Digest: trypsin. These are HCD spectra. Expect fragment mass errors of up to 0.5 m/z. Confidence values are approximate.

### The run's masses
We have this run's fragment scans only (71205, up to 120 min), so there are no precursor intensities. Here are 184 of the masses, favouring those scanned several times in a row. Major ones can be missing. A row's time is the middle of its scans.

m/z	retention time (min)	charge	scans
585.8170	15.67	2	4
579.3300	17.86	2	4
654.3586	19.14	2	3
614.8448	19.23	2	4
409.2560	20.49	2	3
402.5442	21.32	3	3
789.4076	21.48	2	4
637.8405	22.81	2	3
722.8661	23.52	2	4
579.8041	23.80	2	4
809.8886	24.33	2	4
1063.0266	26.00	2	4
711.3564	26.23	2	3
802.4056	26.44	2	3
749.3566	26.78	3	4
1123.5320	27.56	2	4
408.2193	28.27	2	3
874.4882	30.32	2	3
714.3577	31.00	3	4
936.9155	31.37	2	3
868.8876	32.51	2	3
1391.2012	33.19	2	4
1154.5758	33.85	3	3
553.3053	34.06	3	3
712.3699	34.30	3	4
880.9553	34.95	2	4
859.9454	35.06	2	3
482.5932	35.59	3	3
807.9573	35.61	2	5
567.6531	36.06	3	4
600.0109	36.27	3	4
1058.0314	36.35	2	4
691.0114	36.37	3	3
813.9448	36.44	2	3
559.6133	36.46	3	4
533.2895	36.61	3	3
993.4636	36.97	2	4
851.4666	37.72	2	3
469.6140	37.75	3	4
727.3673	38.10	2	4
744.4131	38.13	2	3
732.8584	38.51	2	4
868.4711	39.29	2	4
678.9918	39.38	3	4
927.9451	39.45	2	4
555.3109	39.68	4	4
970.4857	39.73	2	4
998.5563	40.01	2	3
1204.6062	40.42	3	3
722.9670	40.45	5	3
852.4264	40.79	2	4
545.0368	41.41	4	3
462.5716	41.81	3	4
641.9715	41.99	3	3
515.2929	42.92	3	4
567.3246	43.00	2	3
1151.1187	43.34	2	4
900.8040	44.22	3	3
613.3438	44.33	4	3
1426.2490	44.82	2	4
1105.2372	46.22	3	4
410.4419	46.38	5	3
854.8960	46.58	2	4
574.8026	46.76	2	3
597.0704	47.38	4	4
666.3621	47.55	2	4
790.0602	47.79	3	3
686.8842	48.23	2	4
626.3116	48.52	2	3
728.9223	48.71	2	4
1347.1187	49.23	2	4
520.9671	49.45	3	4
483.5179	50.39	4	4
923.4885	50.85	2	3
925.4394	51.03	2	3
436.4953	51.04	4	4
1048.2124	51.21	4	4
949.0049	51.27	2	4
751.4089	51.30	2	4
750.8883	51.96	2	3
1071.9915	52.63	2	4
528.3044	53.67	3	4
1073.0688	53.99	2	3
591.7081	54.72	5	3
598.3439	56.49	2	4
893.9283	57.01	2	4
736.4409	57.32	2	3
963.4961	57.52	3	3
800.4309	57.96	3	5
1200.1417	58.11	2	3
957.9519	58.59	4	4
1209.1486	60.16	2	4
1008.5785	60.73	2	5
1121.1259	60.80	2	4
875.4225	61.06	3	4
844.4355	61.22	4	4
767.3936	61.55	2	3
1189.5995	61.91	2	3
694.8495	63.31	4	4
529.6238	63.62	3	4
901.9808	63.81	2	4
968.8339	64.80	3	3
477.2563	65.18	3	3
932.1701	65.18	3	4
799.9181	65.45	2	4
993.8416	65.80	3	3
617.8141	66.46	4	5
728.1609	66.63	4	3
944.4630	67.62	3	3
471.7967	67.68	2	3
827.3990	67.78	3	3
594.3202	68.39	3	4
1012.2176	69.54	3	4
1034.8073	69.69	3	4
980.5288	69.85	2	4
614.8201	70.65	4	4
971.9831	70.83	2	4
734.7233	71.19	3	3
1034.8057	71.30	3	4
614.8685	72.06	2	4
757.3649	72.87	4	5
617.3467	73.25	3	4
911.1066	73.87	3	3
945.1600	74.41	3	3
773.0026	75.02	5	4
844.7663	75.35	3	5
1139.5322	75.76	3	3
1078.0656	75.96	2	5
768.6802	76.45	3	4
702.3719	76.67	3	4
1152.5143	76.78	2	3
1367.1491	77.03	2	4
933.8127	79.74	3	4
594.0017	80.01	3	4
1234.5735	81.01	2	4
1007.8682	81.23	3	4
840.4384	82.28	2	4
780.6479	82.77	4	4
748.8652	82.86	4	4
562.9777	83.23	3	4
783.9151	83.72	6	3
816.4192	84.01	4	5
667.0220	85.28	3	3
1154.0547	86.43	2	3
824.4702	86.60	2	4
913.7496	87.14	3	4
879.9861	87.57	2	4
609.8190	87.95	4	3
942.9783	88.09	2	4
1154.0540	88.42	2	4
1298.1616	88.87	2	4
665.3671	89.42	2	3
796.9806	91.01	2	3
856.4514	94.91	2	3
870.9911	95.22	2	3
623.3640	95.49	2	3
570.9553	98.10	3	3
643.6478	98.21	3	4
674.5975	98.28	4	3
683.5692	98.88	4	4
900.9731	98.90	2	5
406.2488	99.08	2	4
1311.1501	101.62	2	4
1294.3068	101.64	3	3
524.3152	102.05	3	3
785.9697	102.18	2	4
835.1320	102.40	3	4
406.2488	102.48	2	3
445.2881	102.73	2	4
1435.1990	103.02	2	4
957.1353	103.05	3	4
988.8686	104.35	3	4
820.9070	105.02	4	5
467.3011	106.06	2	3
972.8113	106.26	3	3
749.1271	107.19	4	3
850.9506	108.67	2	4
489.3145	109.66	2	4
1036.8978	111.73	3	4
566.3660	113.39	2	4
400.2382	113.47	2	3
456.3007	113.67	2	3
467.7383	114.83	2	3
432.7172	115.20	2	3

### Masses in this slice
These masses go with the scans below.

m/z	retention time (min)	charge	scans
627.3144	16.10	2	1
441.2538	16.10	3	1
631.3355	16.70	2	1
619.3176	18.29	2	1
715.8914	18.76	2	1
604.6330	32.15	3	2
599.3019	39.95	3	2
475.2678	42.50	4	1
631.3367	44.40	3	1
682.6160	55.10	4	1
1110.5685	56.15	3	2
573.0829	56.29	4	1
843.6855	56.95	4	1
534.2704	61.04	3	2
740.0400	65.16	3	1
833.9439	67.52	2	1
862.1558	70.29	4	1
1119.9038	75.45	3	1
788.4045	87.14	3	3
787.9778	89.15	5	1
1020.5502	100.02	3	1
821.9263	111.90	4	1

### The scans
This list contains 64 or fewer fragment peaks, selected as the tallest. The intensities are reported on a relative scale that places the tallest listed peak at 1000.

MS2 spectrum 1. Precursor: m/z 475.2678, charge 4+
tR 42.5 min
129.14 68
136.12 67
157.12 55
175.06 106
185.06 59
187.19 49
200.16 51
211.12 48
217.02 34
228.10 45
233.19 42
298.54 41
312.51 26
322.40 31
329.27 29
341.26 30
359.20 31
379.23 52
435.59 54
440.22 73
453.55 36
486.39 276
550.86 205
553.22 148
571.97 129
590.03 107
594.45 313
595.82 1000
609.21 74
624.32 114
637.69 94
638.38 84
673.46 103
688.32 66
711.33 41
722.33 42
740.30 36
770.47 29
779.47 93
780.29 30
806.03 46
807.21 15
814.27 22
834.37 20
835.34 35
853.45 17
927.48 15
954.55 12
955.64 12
Candidate peptides:
1. IARPDASSETLIREALR - firm
What each peak is:
* 175.06 = y1+
* 185.06 = b2+
* 359.20 = y3+
* 379.23 = y6++
* 486.39 = y8++
* 550.86 = y9++
* 553.22 = b5+
* 590.03 = y16-H2O+++ or y16-NH3+++
* 594.45 = y10++
* 595.82 = y16+++
* 624.32 = b6+
* 637.69 = y11++
* 673.46 = y12++
* 711.33 = b7+
* 740.30 = y6-NH3+
* 779.47 = y14++
* 806.03 = b15++
* 927.48 = b9+

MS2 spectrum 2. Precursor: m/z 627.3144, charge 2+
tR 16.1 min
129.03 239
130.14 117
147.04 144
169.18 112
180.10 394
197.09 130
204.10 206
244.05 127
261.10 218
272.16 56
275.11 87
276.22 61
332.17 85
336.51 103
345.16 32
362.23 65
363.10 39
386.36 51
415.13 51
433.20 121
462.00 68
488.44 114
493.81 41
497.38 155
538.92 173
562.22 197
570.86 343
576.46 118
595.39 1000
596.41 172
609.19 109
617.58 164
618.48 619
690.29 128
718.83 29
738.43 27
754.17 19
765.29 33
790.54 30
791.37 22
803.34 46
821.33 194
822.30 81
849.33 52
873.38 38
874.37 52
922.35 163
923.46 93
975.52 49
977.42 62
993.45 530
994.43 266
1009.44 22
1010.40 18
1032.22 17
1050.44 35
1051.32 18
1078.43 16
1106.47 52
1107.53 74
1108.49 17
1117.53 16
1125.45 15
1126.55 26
Candidate peptides:
1. LM[+15.9949]ATMKEASAGK - firm
What each peak is:
* 129.03 = y1-H2O+
* 147.04 = y1+
* 204.10 = y2+
* 244.05 = b2-NH3+
* 261.10 = b2+
* 275.11 = y3+
* 332.17 = b3+
* 345.16 = y4-NH3+
* 362.23 = y4+
* 433.20 = y5+ or b4+
* 488.44 = y10-H2O++
* 497.38 = y10++
* 562.22 = y6+
* 570.86 = y11++
* 618.48 = prec-H2O++
* 690.29 = y7+
* 821.33 = y8+ or b7+
* 874.37 = b8-H2O+
* 922.35 = y9+
* 923.46 = y9+ isotope
* 975.52 = y10-H2O+
* 993.45 = y10+
* 994.43 = y10+ isotope
* 1050.44 = b10+
* 1051.32 = b10+ isotope
* 1107.53 = b11+
* 1108.49 = b11+ isotope

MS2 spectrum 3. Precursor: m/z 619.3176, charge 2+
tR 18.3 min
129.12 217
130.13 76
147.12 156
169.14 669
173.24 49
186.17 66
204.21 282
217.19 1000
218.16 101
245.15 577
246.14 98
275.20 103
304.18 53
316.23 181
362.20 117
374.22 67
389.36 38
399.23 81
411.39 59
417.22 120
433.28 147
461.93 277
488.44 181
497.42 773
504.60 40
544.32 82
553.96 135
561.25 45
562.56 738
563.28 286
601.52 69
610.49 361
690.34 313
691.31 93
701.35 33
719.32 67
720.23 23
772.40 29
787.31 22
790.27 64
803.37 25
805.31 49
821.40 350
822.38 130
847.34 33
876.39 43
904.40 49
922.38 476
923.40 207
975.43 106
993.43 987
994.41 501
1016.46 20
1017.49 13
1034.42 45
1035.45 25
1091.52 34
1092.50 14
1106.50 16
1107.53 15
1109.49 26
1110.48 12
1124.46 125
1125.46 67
Compared with scan 2, the neutral mass is about 15.99 Da lighter. The peaks in common include that scan's y1+, y2+, y3+, y4+, y7+, y9+, y10+ and y10++. Shifted by that mass: scan 2's b2+ to 245.15, b3+ to 316.23, b10+ to 1034.42, b11+ to 1091.52.
Candidate peptides:
1. LMATMKEASAGK - firm
What each peak is:
* 129.12 = y1-H2O+
* 147.12 = y1+
* 186.17 = y2-H2O+
* 204.21 = y2+
* 217.19 = a2+
* 245.15 = b2+
* 275.20 = y3+
* 316.23 = b3+
* 362.20 = y4+
* 389.36 = a4+
* 399.23 = b4-H2O+
* 411.39 = y8++
* 417.22 = b4+
* 433.28 = y5+
* 461.93 = y9++
* 488.44 = y10-H2O++
* 497.42 = y10++
* 544.32 = y6-H2O+
* 553.96 = y11-H2O++
* 610.49 = prec-H2O++
* 690.34 = y7+
* 691.31 = y7+ isotope
* 787.31 = b7-H2O+
* 803.37 = y8-H2O+
* 805.31 = b7+
* 821.40 = y8+
* 822.38 = y8+ isotope
* 876.39 = b8+
* 904.40 = y9-H2O+
* 922.38 = y9+
* 923.40 = y9+ isotope
* 975.43 = y10-H2O+
* 993.43 = y10+
* 994.41 = y10+ isotope
* 1016.46 = b10-H2O+
* 1034.42 = b10+
* 1035.45 = b10+ isotope
* 1091.52 = b11+
* 1092.50 = b11+ isotope
* 1106.50 = y11-H2O+
* 1124.46 = y11+
* 1125.46 = y11+ isotope

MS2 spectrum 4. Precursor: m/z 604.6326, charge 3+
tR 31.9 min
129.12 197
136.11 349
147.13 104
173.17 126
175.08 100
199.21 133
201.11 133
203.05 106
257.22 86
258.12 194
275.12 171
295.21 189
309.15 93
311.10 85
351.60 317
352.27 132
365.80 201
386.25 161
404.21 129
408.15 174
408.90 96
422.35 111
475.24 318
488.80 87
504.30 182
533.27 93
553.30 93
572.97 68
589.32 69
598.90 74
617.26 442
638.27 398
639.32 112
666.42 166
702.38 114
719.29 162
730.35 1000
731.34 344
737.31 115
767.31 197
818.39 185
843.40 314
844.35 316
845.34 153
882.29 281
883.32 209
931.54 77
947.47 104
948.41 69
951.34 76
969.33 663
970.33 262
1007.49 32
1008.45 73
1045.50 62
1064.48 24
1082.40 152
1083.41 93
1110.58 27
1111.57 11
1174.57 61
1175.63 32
Candidate peptides:
1. AM[+15.9949]RELLLSDEYAEQK - firm
What each peak is:
* 136.11 = imm. Y
* 147.13 = y1+
* 201.11 = b2-H2O+
* 257.22 = y2-H2O+
* 258.12 = y2-NH3+
* 275.12 = y2+
* 309.15 = b5++
* 365.80 = b6++
* 386.25 = y3-H2O+
* 404.21 = y3+
* 422.35 = b7++
* 475.24 = y4+
* 504.30 = b4+
* 617.26 = b5+
* 638.27 = y5+
* 639.32 = y5+ isotope
* 702.38 = a6+
* 719.29 = y12++
* 730.35 = b6+
* 731.34 = b6+ isotope
* 767.31 = y6+
* 843.40 = b7+
* 882.29 = y7+
* 951.34 = y8-H2O+
* 969.33 = y8+
* 970.33 = y8+ isotope
* 1045.50 = b9+
* 1064.48 = y9-H2O+
* 1082.40 = y9+
* 1083.41 = y9+ isotope
* 1174.57 = b10+
* 1175.63 = b10+ isotope

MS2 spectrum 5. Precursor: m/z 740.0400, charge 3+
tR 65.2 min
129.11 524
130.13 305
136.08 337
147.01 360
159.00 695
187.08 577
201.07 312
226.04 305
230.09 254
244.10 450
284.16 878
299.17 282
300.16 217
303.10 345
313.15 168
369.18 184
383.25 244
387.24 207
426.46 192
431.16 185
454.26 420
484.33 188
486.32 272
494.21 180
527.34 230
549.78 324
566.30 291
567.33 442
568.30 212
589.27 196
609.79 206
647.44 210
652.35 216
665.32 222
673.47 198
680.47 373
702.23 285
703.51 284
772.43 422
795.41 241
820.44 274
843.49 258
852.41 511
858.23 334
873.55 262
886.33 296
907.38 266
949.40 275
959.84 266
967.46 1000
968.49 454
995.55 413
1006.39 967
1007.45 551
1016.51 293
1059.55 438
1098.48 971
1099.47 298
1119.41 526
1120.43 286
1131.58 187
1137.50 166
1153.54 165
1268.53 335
Candidate peptides:
1. VSGMSMKDIGIMDGDLLAVHK via the M+1 peak - firm
What each peak is:
* 129.11 = y1-H2O+
* 147.01 = y1+
* 159.00 = a2+
* 187.08 = b2+
* 226.04 = b3-H2O+
* 244.10 = b3+
* 284.16 = y2+
* 383.25 = y3+
* 454.26 = y4+
* 484.33 = y9++
* 549.78 = y10++
* 567.33 = y5+
* 568.30 = y5+ isotope
* 680.47 = y6+
* 795.41 = y7+
* 852.41 = y8+
* 873.55 = b17-H2O++
* 949.40 = b9+
* 967.46 = y9+
* 968.49 = y9+ isotope
* 1006.39 = b10+
* 1007.45 = b10+ isotope
* 1059.55 = y20++
* 1098.48 = y10+
* 1099.47 = y10+ isotope
* 1119.41 = b11+
* 1120.43 = b11+ isotope
* 1268.53 = y12+

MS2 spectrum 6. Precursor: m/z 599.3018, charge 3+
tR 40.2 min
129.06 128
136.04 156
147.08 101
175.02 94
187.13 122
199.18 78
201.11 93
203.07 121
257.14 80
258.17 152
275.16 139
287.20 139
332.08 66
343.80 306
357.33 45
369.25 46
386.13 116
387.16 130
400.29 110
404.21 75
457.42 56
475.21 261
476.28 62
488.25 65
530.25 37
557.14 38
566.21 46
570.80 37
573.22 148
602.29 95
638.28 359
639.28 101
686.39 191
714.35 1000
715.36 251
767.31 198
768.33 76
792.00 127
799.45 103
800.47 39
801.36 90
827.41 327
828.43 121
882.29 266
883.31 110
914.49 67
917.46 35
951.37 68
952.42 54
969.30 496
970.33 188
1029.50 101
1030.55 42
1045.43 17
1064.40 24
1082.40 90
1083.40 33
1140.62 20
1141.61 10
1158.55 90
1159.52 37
Compared with scan 4, the neutral mass is about 15.99 Da lighter. Shared peaks include that scan's y2+, y3+, y4+, y5+, y6+, y7+, y8+ and y9+. Moved by the same mass: that scan's b4+ to 488.25, b6+ to 714.35, b7+ to 827.41, b9+ to 1029.50, b10+ to 1158.55.
Candidate peptides:
1. AMRELLLSDEYAEQK - firm
What each peak is:
* 129.06 = y1-H2O+
* 136.04 = imm. Y
* 147.08 = y1+
* 175.02 = a2+
* 203.07 = b2+
* 257.14 = y2-H2O+
* 258.17 = y2-NH3+
* 275.16 = y2+
* 386.13 = y3-H2O+
* 387.16 = y3-NH3+
* 404.21 = y3+
* 475.21 = y4+
* 488.25 = b4+
* 570.80 = b10-H2O++
* 638.28 = y5+
* 639.28 = y5+ isotope
* 686.39 = a6+
* 714.35 = b6+
* 715.36 = b6+ isotope
* 767.31 = y6+
* 768.33 = y6+ isotope
* 827.41 = b7+
* 828.43 = b7+ isotope
* 882.29 = y7+
* 883.31 = y7+ isotope
* 914.49 = b8+
* 951.37 = y8-H2O+
* 969.30 = y8+
* 970.33 = y8+ isotope
* 1029.50 = b9+
* 1030.55 = b9+ isotope
* 1064.40 = y9-H2O+
* 1082.40 = y9+
* 1083.40 = y9+ isotope
* 1140.62 = b10-H2O+
* 1158.55 = b10+
* 1159.52 = b10+ isotope

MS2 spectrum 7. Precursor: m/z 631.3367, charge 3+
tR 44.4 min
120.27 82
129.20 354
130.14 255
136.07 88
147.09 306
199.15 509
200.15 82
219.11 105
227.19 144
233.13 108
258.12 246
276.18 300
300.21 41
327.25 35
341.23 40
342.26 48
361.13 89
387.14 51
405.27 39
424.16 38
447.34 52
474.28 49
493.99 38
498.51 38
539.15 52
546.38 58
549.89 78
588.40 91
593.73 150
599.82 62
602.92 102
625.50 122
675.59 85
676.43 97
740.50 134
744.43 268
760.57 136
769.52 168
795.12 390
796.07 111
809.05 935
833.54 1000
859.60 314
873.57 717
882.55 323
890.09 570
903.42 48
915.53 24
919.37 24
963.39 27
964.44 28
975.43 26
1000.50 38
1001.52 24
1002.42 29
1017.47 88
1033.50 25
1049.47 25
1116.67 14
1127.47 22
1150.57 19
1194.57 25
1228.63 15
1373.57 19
Candidate peptides:
1. LLGEERPFRFIEEEK - firm
What each peak is:
* 120.27 = imm. F
* 129.20 = y1-H2O+
* 147.09 = y1+
* 199.15 = a2+
* 227.19 = b2+
* 258.12 = y2-H2O+
* 276.18 = y2+
* 387.14 = y3-H2O+
* 405.27 = y3+
* 493.99 = y11+++
* 593.73 = y14+++
* 625.50 = prec-H2O+++
* 675.59 = y10++
* 740.50 = y11++
* 744.43 = b12++
* 809.05 = b13++
* 833.54 = y13++
* 873.57 = b14++
* 890.09 = y14++
* 1194.57 = y9+
* 1228.63 = b10-NH3+

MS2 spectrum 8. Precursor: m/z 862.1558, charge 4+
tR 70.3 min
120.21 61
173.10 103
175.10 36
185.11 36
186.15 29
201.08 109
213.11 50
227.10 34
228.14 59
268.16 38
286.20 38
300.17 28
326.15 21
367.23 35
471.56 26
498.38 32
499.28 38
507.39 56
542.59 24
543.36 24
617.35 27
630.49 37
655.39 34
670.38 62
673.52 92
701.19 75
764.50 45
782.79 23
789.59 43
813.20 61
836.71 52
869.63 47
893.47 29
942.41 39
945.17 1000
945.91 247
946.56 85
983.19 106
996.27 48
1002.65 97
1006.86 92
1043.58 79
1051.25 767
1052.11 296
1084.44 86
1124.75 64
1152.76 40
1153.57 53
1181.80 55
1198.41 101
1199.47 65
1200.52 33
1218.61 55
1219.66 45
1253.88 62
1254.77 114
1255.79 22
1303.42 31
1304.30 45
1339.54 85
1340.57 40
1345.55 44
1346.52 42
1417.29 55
Candidate peptides:
1. TVTHMQDEAANFPDPVDRAAQEEEFSLELR - good
What each peak is:
* 120.21 = imm. F
* 173.10 = a2+
* 175.10 = y1+
* 201.08 = b2+
* 507.39 = b9++
* 617.35 = y5+
* 673.52 = b12++
* 764.50 = y6+
* 813.20 = b7+
* 893.47 = y7+
* 942.41 = b8+
* 945.17 = y16++
* 996.27 = b9-NH3+
* 1002.65 = y17++
* 1051.25 = y18++
* 1084.44 = b10+
* 1124.75 = y19++
* 1181.80 = y20++
* 1198.41 = b11+
* 1199.47 = b11+ isotope
* 1345.55 = b12+
* 1346.52 = b12+ isotope

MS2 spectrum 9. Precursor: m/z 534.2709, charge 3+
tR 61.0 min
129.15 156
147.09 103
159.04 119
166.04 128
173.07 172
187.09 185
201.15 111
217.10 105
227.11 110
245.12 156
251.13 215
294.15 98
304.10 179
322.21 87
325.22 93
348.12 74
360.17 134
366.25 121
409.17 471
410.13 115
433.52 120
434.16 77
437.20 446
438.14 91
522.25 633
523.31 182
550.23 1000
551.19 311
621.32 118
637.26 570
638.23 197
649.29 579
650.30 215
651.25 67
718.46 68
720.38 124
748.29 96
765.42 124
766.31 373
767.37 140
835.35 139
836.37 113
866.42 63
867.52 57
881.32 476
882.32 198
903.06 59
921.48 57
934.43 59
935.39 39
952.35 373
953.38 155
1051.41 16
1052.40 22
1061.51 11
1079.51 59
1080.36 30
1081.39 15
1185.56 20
Candidate peptides:
1. HLDALVADEDLSRF - firm
What each peak is:
* 166.04 = y1+
* 251.13 = b2+
* 304.10 = y2-H2O+
* 322.21 = y2+
* 325.22 = b6++
* 348.12 = b3-H2O+
* 366.25 = b3+
* 409.17 = y3+
* 410.13 = y3+ isotope
* 437.20 = b4+
* 438.14 = b4+ isotope
* 522.25 = y4+
* 523.31 = y4+ isotope
* 550.23 = b5+
* 551.19 = b5+ isotope
* 621.32 = a6+
* 637.26 = y5+
* 638.23 = y5+ isotope
* 649.29 = b6+
* 650.30 = b6+ isotope
* 718.46 = b13++
* 720.38 = b7+
* 748.29 = y6-H2O+
* 766.31 = y6+
* 767.37 = y6+ isotope
* 835.35 = b8+
* 881.32 = y7+
* 882.32 = y7+ isotope
* 934.43 = y8-H2O+
* 952.35 = y8+
* 953.38 = y8+ isotope
* 1051.41 = y9+
* 1061.51 = b10-H2O+
* 1079.51 = b10+
* 1080.36 = b10+ isotope

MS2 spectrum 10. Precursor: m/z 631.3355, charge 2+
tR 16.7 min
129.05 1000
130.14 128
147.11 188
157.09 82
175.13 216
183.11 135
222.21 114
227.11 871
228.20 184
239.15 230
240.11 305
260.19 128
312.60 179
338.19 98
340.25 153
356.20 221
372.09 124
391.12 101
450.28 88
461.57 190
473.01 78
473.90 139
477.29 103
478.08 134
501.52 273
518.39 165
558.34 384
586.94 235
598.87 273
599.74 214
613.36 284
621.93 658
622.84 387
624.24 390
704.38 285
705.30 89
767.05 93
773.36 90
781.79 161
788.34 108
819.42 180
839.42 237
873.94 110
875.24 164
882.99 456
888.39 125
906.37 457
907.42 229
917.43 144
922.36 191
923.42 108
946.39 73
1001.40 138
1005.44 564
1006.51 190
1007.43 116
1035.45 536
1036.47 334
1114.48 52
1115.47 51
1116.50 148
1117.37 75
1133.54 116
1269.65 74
Candidate peptides:
1. KQVSDGVAHIHA - firm
What each peak is:
* 227.11 = y2+
* 239.15 = b2-H2O+
* 240.11 = b2-NH3+
* 338.19 = b3-H2O+
* 340.25 = y3+
* 356.20 = b3+
* 477.29 = y4+
* 518.39 = b10++
* 558.34 = b5+
* 586.94 = b11++
* 621.93 = prec-H2O++
* 704.38 = y7+
* 705.30 = y7+ isotope
* 819.42 = y8+
* 888.39 = y9-H2O+
* 906.37 = y9+
* 907.42 = y9+ isotope
* 922.36 = b9+
* 923.42 = b9+ isotope
* 1005.44 = y10+
* 1006.51 = y10+ isotope
* 1035.45 = b10+
* 1036.47 = b10+ isotope
* 1116.50 = y11-NH3+
* 1117.37 = y11-NH3+ isotope
* 1133.54 = y11+

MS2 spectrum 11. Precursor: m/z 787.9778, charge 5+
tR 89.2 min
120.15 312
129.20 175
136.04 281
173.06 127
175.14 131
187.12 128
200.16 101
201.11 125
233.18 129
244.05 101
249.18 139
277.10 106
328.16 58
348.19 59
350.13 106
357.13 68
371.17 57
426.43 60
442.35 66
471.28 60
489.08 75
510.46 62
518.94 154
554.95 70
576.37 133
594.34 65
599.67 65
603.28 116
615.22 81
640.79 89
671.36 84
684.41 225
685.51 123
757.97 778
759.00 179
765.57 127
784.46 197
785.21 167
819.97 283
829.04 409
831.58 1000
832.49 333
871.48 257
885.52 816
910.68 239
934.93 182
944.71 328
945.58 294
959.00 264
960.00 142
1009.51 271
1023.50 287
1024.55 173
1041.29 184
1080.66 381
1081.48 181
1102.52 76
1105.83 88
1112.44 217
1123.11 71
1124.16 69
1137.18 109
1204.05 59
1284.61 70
Candidate peptides:
1. MM[+15.9949]RPGEPPTREAAESLFENLFFSEDRYDLSAVGR via the M+2 peak - tentative
2. M[+15.9949]MRPGEPPTREAAESLFENLFFSEDRYDLSAVGR via the M+2 peak - speculative
3. MMRP[+15.9949]GEPPTREAAESLFENLFFSEDRYDLSAVGR via the M+2 peak - speculative
The peaks do not settle the modification site.
What each peak is under the best match:
* 120.15 = imm. F
* 136.04 = imm. Y
* 175.14 = y1+
* 471.28 = y5-H2O+
* 489.08 = y5+
* 518.94 = y9++
* 576.37 = y10++ or b10-H2O++
* 640.79 = y11++ or b11-H2O++
* 684.41 = y12++
* 757.97 = y13++
* 829.04 = b15++
* 831.58 = y14++
* 885.52 = b16++ or b23+++
* 959.00 = b17++
* 1009.51 = y17++
* 1023.50 = b18++
* 1080.66 = b19++
* 1137.18 = b20++

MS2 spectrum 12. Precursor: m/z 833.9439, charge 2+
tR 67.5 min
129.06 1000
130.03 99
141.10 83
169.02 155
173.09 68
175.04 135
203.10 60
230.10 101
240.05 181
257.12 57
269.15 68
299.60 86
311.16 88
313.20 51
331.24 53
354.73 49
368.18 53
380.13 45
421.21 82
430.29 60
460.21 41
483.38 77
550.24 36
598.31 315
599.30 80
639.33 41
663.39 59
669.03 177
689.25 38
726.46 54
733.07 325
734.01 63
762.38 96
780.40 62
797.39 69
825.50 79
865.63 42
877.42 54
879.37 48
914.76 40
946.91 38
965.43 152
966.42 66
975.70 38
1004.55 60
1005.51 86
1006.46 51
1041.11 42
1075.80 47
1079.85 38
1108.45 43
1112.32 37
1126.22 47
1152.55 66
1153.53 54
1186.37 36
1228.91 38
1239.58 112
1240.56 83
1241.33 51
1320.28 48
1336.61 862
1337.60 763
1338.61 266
Candidate peptides:
1. TTKPSFQDVLEFVR - firm
What each peak is:
* 175.04 = y1+ or a2+
* 203.10 = b2+
* 257.12 = y2-NH3+
* 313.20 = b3-H2O+
* 331.24 = b3+
* 421.21 = y3+
* 550.24 = y4+
* 663.39 = y5+
* 669.03 = y11++
* 733.07 = y12++
* 762.38 = y6+
* 1004.55 = b9+
* 1005.51 = y8+
* 1006.46 = y8+ isotope
* 1152.55 = y9+
* 1153.53 = y9+ isotope
* 1239.58 = y10+
* 1240.56 = y10+ isotope
* 1336.61 = y11+
* 1337.60 = y11+ isotope

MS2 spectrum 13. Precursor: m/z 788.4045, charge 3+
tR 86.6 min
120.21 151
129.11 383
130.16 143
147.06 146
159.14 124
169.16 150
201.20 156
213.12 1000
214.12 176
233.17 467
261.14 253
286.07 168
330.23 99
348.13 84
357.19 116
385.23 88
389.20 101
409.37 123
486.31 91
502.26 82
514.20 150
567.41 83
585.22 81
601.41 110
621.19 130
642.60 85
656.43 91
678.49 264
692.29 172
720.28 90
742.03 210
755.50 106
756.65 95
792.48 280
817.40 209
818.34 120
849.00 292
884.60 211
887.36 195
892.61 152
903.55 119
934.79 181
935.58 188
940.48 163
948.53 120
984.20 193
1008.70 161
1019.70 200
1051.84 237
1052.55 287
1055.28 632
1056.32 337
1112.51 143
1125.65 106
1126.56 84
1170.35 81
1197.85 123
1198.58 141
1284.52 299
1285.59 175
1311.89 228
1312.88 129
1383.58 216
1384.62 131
Candidate peptides:
1. IFSFTALTVVGDGN[+0.9840]GRVGFGYGK - good
What each peak is:
* 120.21 = imm. F
* 129.11 = y1-H2O+
* 147.06 = y1+
* 233.17 = a2+
* 261.14 = b2+
* 286.07 = y5++
* 348.13 = b3+
* 642.60 = y13++
* 692.29 = y14++
* 742.03 = y15++
* 792.48 = y16++
* 849.00 = y17++
* 884.60 = y18++
* 934.79 = y19++
* 940.48 = y9+
* 1008.70 = y20++
* 1051.84 = y21++
* 1055.28 = y10+
* 1056.32 = y10+ isotope
* 1112.51 = y11+
* 1125.65 = y22++
* 1284.52 = y13+
* 1285.59 = y13+ isotope
* 1383.58 = y14+
* 1384.62 = y14+ isotope

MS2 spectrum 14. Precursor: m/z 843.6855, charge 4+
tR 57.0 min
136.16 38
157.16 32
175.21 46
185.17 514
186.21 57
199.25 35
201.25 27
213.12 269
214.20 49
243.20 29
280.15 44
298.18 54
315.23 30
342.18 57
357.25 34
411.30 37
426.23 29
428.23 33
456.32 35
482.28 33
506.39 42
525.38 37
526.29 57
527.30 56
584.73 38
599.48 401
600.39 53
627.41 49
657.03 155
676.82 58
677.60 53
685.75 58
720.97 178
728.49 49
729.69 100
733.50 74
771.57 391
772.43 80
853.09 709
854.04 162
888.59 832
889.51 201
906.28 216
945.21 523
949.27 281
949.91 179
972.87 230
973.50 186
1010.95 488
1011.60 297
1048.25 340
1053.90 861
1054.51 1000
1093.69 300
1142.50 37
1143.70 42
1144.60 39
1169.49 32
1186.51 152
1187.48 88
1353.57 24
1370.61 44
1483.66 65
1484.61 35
Candidate peptides: not identified

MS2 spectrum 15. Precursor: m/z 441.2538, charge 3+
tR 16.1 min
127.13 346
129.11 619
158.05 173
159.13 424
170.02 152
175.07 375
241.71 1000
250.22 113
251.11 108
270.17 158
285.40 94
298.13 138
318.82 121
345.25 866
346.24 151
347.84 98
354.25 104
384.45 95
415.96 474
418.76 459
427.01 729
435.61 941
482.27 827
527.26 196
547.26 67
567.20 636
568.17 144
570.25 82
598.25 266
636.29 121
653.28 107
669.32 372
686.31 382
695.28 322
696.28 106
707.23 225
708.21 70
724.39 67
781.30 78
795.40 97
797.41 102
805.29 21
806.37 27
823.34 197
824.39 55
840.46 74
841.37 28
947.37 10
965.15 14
Candidate peptides:
1. QREIAAK[+43.0058]HGIR - good
What each peak is:
* 158.05 = y1-NH3+
* 175.07 = y1+
* 241.71 = y4++
* 270.17 = y2-H2O+
* 345.25 = y3+
* 435.61 = prec-H2O+++
* 482.27 = y4+
* 527.26 = b4+
* 598.25 = b5+
* 636.29 = y5-NH3+
* 653.28 = y5+
* 669.32 = b6+
* 724.39 = y6+
* 795.40 = y7+
* 840.46 = b7+
* 841.37 = b7+ isotope

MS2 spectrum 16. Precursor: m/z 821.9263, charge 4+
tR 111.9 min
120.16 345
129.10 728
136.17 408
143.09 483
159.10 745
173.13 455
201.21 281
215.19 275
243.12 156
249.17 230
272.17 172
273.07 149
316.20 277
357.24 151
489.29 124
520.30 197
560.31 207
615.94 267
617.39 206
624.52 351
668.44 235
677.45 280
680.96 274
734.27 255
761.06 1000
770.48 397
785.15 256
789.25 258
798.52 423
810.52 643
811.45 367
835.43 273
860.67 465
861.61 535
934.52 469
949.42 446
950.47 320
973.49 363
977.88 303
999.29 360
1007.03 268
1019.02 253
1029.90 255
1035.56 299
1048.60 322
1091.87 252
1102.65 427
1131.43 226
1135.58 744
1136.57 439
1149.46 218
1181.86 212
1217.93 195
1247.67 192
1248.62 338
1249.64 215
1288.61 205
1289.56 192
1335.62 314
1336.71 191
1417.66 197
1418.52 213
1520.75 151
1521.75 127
Candidate peptides:
1. GLWEFRLAEGEEFTVGQSISVELFADVKK - firm
What each peak is:
* 120.16 = imm. F
* 129.10 = y1-H2O+
* 143.09 = a2+
* 159.10 = imm. W
* 357.24 = b3+ or y3-NH3+
* 489.29 = y4+
* 560.31 = y5+
* 668.44 = y12++
* 761.06 = y14++
* 789.25 = b6+
* 810.52 = y15++
* 860.67 = y16++
* 934.52 = y17++
* 949.42 = y8+
* 950.47 = y8+ isotope
* 973.49 = b8+
* 999.29 = y18++
* 1019.02 = b18++
* 1048.60 = y9+
* 1091.87 = y20++
* 1102.65 = b9+
* 1135.58 = y10+
* 1136.57 = y10+ isotope
* 1248.62 = y11+ or y23++
* 1288.61 = b11+
* 1335.62 = y12+
* 1336.71 = y12+ isotope
* 1417.66 = b12+
* 1418.52 = b12+ isotope
* 1520.75 = y14+
* 1521.75 = y14+ isotope

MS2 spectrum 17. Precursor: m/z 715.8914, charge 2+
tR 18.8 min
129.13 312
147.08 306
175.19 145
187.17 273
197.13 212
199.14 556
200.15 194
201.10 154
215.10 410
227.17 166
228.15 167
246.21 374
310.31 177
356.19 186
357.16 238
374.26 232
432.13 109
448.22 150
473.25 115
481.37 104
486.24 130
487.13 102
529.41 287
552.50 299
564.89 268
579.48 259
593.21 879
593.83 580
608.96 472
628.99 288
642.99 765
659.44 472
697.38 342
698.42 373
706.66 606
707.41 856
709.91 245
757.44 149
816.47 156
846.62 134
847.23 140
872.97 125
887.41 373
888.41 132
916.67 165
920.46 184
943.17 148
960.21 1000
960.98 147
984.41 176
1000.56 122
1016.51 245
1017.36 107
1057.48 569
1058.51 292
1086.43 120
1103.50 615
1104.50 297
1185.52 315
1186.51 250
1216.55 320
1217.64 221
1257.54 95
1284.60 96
Candidate peptides:
1. LTISEGRYHQVK - firm
What each peak is:
* 129.13 = y1-H2O+
* 147.08 = y1+
* 187.17 = a2+
* 197.13 = b2-H2O+
* 215.10 = b2+
* 228.15 = y2-H2O+
* 246.21 = y2+
* 310.31 = b3-H2O+
* 356.19 = y3-H2O+
* 357.16 = y3-NH3+
* 374.26 = y3+
* 529.41 = b9++
* 552.50 = y9++
* 593.21 = b10++
* 608.96 = y10++
* 642.99 = b11++
* 659.44 = y11++
* 706.66 = prec-H2O++
* 757.44 = b7+
* 887.41 = y7+
* 888.41 = y7+ isotope
* 920.46 = b8+
* 1016.51 = y8+
* 1017.36 = y8+ isotope
* 1057.48 = b9+
* 1058.51 = b9+ isotope
* 1103.50 = y9+
* 1104.50 = y9+ isotope
* 1185.52 = b10+
* 1186.51 = b10+ isotope
* 1216.55 = y10+
* 1217.64 = y10+ isotope
* 1284.60 = b11+

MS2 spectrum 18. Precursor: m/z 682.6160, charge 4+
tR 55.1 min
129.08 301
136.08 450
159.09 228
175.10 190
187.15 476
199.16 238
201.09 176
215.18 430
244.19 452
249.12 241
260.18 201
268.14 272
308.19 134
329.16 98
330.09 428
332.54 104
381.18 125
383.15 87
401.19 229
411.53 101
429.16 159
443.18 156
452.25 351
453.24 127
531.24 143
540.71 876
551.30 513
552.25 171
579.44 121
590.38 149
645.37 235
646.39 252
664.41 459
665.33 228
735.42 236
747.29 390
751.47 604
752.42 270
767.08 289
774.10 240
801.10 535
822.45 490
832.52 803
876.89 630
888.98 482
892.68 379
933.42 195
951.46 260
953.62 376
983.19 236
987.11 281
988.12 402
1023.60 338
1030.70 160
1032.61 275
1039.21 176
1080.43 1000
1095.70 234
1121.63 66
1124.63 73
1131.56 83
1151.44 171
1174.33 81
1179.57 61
Candidate peptides:
1. VDDVLNVSGHRLGTAEIESALVAHPK - firm
What each peak is:
* 129.08 = y1-H2O+
* 187.15 = a2+
* 215.18 = b2+
* 244.19 = y2+
* 330.09 = b3+
* 381.18 = y3+
* 401.19 = a4+
* 429.16 = b4+
* 452.25 = y4+
* 453.24 = y4+ isotope
* 551.30 = y5+
* 552.25 = y5+ isotope
* 646.39 = y6-H2O+
* 664.41 = y6+
* 665.33 = y6+ isotope
* 735.42 = y7+
* 767.08 = y22+++
* 822.45 = y8+
* 832.52 = b16++
* 876.89 = y25+++
* 888.98 = b17++
* 933.42 = y9-H2O+
* 951.46 = y9+
* 953.62 = b18++
* 987.11 = y19++
* 988.12 = b19-H2O++
* 1023.60 = b20-H2O++
* 1032.61 = b20++
* 1174.33 = b23++

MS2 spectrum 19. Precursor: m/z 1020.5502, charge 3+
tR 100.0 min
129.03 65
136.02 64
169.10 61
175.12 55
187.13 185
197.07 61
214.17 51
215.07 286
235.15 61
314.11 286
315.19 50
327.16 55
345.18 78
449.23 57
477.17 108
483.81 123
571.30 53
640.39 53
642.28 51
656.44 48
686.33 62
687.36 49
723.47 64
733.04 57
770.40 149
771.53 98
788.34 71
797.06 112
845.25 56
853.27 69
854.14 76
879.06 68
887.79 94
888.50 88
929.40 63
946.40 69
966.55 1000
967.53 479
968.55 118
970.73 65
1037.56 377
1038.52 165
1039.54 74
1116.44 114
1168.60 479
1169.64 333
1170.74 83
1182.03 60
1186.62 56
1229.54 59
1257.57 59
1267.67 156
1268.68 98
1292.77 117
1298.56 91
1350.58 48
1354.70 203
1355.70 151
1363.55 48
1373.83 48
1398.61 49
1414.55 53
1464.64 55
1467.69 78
Candidate peptides:
1. TLVYPAK[+42.0106]MTDSNTQLSVMAPVGAALLGLR - speculative
What each peak is:
* 136.02 = imm. Y
* 175.12 = y1+
* 187.13 = a2+
* 197.07 = b2-H2O+
* 215.07 = b2+
* 314.11 = b3+
* 327.16 = y3-H2O+
* 345.18 = y3+
* 449.23 = a4+
* 477.17 = b4+
* 483.81 = y10++
* 571.30 = y5+
* 642.28 = y6+
* 770.40 = y8+
* 797.06 = b14++
* 853.27 = b15++
* 887.79 = b16-H2O++
* 929.40 = b8-NH3+
* 966.55 = y10+
* 967.53 = y10+ isotope
* 1037.56 = y11+
* 1038.52 = y11+ isotope
* 1168.60 = y12+
* 1169.64 = y12+ isotope
* 1267.67 = y13+
* 1268.68 = y13+ isotope
* 1354.70 = y14+
* 1355.70 = y14+ isotope
* 1363.55 = b12+
* 1373.83 = y26++
* 1464.64 = b13+
* 1467.69 = y15+

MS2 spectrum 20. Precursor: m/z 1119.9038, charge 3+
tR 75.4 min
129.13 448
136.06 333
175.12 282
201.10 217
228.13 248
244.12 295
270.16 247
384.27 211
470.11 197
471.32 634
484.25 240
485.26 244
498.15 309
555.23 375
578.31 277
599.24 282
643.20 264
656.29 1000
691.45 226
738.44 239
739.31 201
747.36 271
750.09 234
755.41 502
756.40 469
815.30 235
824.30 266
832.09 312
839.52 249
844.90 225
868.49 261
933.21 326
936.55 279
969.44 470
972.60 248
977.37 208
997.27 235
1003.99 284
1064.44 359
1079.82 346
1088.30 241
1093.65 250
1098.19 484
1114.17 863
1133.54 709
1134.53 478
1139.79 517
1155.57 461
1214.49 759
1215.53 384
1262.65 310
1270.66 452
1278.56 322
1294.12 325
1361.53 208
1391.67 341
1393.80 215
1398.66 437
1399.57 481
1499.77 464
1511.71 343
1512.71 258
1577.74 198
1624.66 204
Candidate peptides:
1. [+27.9949]-VLENAEGDRTTPSIIAYTQDGETLVGQPAKR - fair
What each peak is:
* 136.06 = imm. Y
* 175.12 = y1+
* 471.32 = y4+
* 484.25 = b4+
* 485.26 = y9++
* 555.23 = b5+
* 578.31 = y11++
* 599.24 = y5+
* 656.29 = y6+
* 738.44 = y7-NH3+
* 755.41 = y7+
* 832.09 = y15++
* 839.52 = b16-H2O++
* 868.49 = y8+
* 969.44 = y9+
* 1114.17 = prec-H2O+++
* 1155.57 = y11+
* 1214.49 = b11+
* 1215.53 = b11+ isotope
* 1270.66 = y12+
* 1398.66 = y13+
* 1499.77 = y14+
* 1511.71 = b14+
* 1512.71 = b14+ isotope
* 1624.66 = b15+

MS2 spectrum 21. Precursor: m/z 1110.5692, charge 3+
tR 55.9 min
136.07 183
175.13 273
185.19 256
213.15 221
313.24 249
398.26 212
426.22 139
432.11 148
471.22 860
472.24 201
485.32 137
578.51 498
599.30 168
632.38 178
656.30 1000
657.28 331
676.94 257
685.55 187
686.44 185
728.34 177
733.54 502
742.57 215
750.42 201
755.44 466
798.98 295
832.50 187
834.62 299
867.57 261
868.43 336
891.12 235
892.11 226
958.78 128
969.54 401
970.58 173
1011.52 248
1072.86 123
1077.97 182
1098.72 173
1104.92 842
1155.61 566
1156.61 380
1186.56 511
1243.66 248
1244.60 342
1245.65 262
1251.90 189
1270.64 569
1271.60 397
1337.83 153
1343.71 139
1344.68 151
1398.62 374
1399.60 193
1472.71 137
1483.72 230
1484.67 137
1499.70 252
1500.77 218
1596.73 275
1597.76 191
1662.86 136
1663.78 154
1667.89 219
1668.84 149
Candidate peptides:
1. VLENAEGDRTTPSIIAYTQDGETLVGQPAKR - firm
What each peak is:
* 136.07 = imm. Y
* 175.13 = y1+
* 185.19 = a2+
* 213.15 = b2+
* 471.22 = y4+
* 472.24 = y4+ isotope
* 485.32 = y9++
* 578.51 = y11++ or y16+++
* 599.30 = y5+
* 656.30 = y6+ or b6+
* 742.57 = b14++
* 750.42 = y14++
* 755.44 = y7+
* 798.98 = b15++
* 834.62 = b16++
* 867.57 = y16++
* 868.43 = y8+
* 958.78 = y27+++
* 969.54 = y9+
* 970.58 = y9+ isotope
* 1072.86 = y20++
* 1098.72 = y10+
* 1104.92 = prec-H2O+++
* 1155.61 = y11+
* 1156.61 = y11+ isotope
* 1186.56 = b11+
* 1251.90 = y23++
* 1270.64 = y12+
* 1271.60 = y12+ isotope
* 1337.83 = y25++ or b25++
* 1398.62 = y13+
* 1399.60 = y13+ isotope
* 1483.72 = b14+
* 1484.67 = b14+ isotope
* 1499.70 = y14+
* 1500.77 = y14+ isotope
* 1596.73 = b15+
* 1597.76 = b15+ isotope
* 1662.86 = y15+
* 1663.78 = y15+ isotope
* 1667.89 = b16+
* 1668.84 = b16+ isotope

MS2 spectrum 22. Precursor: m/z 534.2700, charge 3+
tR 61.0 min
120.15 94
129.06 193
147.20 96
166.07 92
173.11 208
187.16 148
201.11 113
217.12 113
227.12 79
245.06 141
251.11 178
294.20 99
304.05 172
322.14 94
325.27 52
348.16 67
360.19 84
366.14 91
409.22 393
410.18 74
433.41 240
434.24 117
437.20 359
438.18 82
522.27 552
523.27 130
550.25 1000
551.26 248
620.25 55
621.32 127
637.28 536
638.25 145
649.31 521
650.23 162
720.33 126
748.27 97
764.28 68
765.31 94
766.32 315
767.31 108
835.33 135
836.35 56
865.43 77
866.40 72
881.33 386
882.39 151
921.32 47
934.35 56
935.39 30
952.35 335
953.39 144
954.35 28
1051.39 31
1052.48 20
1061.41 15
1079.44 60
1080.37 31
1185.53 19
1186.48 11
The same precursor as scan 9 and at about the same time. The peaks in common include scan 9's y2+, y3+, y4+, y5+, y6+, y7+, y8+ and y9+.
Candidate peptides:
1. HLDALVADEDLSRF - firm
What each peak is:
* 120.15 = imm. F
* 166.07 = y1+
* 251.11 = b2+
* 304.05 = y2-H2O+
* 322.14 = y2+
* 325.27 = b6++
* 348.16 = b3-H2O+
* 366.14 = b3+
* 409.22 = y3+
* 410.18 = y3+ isotope
* 437.20 = b4+
* 438.18 = b4+ isotope
* 522.27 = y4+
* 523.27 = y4+ isotope
* 550.25 = b5+
* 551.26 = b5+ isotope
* 620.25 = y5-NH3+
* 621.32 = a6+
* 637.28 = y5+
* 638.25 = y5+ isotope
* 649.31 = b6+
* 650.23 = b6+ isotope
* 720.33 = b7+
* 748.27 = y6-H2O+
* 766.32 = y6+
* 767.31 = y6+ isotope
* 835.33 = b8+
* 836.35 = b8+ isotope
* 881.33 = y7+
* 882.39 = y7+ isotope
* 934.35 = y8-H2O+
* 952.35 = y8+
* 953.39 = y8+ isotope
* 1051.39 = y9+
* 1052.48 = y9+ isotope
* 1061.41 = b10-H2O+
* 1079.44 = b10+
* 1080.37 = b10+ isotope

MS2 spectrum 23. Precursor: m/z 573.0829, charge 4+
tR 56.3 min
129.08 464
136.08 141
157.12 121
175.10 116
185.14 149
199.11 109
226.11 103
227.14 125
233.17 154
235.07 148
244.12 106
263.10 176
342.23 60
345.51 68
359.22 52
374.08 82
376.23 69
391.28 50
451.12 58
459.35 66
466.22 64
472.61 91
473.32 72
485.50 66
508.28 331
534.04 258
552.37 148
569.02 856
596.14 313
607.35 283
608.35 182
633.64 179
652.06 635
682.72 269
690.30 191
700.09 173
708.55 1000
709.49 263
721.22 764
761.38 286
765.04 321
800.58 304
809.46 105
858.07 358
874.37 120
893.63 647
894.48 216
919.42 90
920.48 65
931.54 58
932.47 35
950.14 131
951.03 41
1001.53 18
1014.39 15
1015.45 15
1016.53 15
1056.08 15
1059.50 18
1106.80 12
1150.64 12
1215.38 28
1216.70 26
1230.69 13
Candidate peptides:
1. KDFIADAILSRKPQVVGIYR - firm
What each peak is:
* 136.08 = imm. Y
* 157.12 = y1-H2O+
* 175.10 = y1+
* 226.11 = b2-H2O+ or y3++
* 227.14 = b2-NH3+
* 244.12 = b2+
* 374.08 = b3-NH3+
* 391.28 = b3+
* 451.12 = y3+
* 466.22 = y8++
* 508.28 = y4+
* 534.04 = y14+++
* 596.14 = y16+++
* 607.35 = y5+
* 652.06 = y11++
* 690.30 = b6+
* 708.55 = y12++
* 721.22 = y19+++
* 761.38 = b7+
* 765.04 = y13++
* 800.58 = y14++
* 858.07 = y15++
* 874.37 = b8+
* 893.63 = y16++
* 931.54 = y8+
* 932.47 = y8+ isotope
* 950.14 = y17++
* 1230.69 = b11+

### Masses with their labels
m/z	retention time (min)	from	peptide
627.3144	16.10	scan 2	LM[+15.9949]ATMKEASAGK
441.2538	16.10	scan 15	QREIAAK[+43.0058]HGIR
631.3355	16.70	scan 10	KQVSDGVAHIHA
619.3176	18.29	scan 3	LMATMKEASAGK
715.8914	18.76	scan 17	LTISEGRYHQVK
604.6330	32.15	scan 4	AM[+15.9949]RELLLSDEYAEQK
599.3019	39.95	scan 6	AMRELLLSDEYAEQK
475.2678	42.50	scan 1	IARPDASSETLIREALR
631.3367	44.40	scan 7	LLGEERPFRFIEEEK
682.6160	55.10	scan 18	VDDVLNVSGHRLGTAEIESALVAHPK
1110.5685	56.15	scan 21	VLENAEGDRTTPSIIAYTQDGETLVGQPAKR
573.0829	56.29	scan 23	KDFIADAILSRKPQVVGIYR
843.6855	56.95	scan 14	unknown
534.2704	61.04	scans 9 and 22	HLDALVADEDLSRF
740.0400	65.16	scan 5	VSGMSMKDIGIMDGDLLAVHK via the M+1 peak
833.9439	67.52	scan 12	TTKPSFQDVLEFVR
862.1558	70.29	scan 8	TVTHMQDEAANFPDPVDRAAQEEEFSLELR
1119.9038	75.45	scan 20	[+27.9949]-VLENAEGDRTTPSIIAYTQDGETLVGQPAKR (uncertain)
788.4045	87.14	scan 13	IFSFTALTVVGDGN[+0.9840]GRVGFGYGK
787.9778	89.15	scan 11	MM[+15.9949]RPGEPPTREAAESLFENLFFSEDRYDLSAVGR via the M+2 peak (site uncertain)
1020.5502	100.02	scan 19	TLVYPAK[+42.0106]MTDSNTQLSVMAPVGAALLGLR (only a guess)
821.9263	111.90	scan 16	GLWEFRLAEGEEFTVGQSISVELFADVKK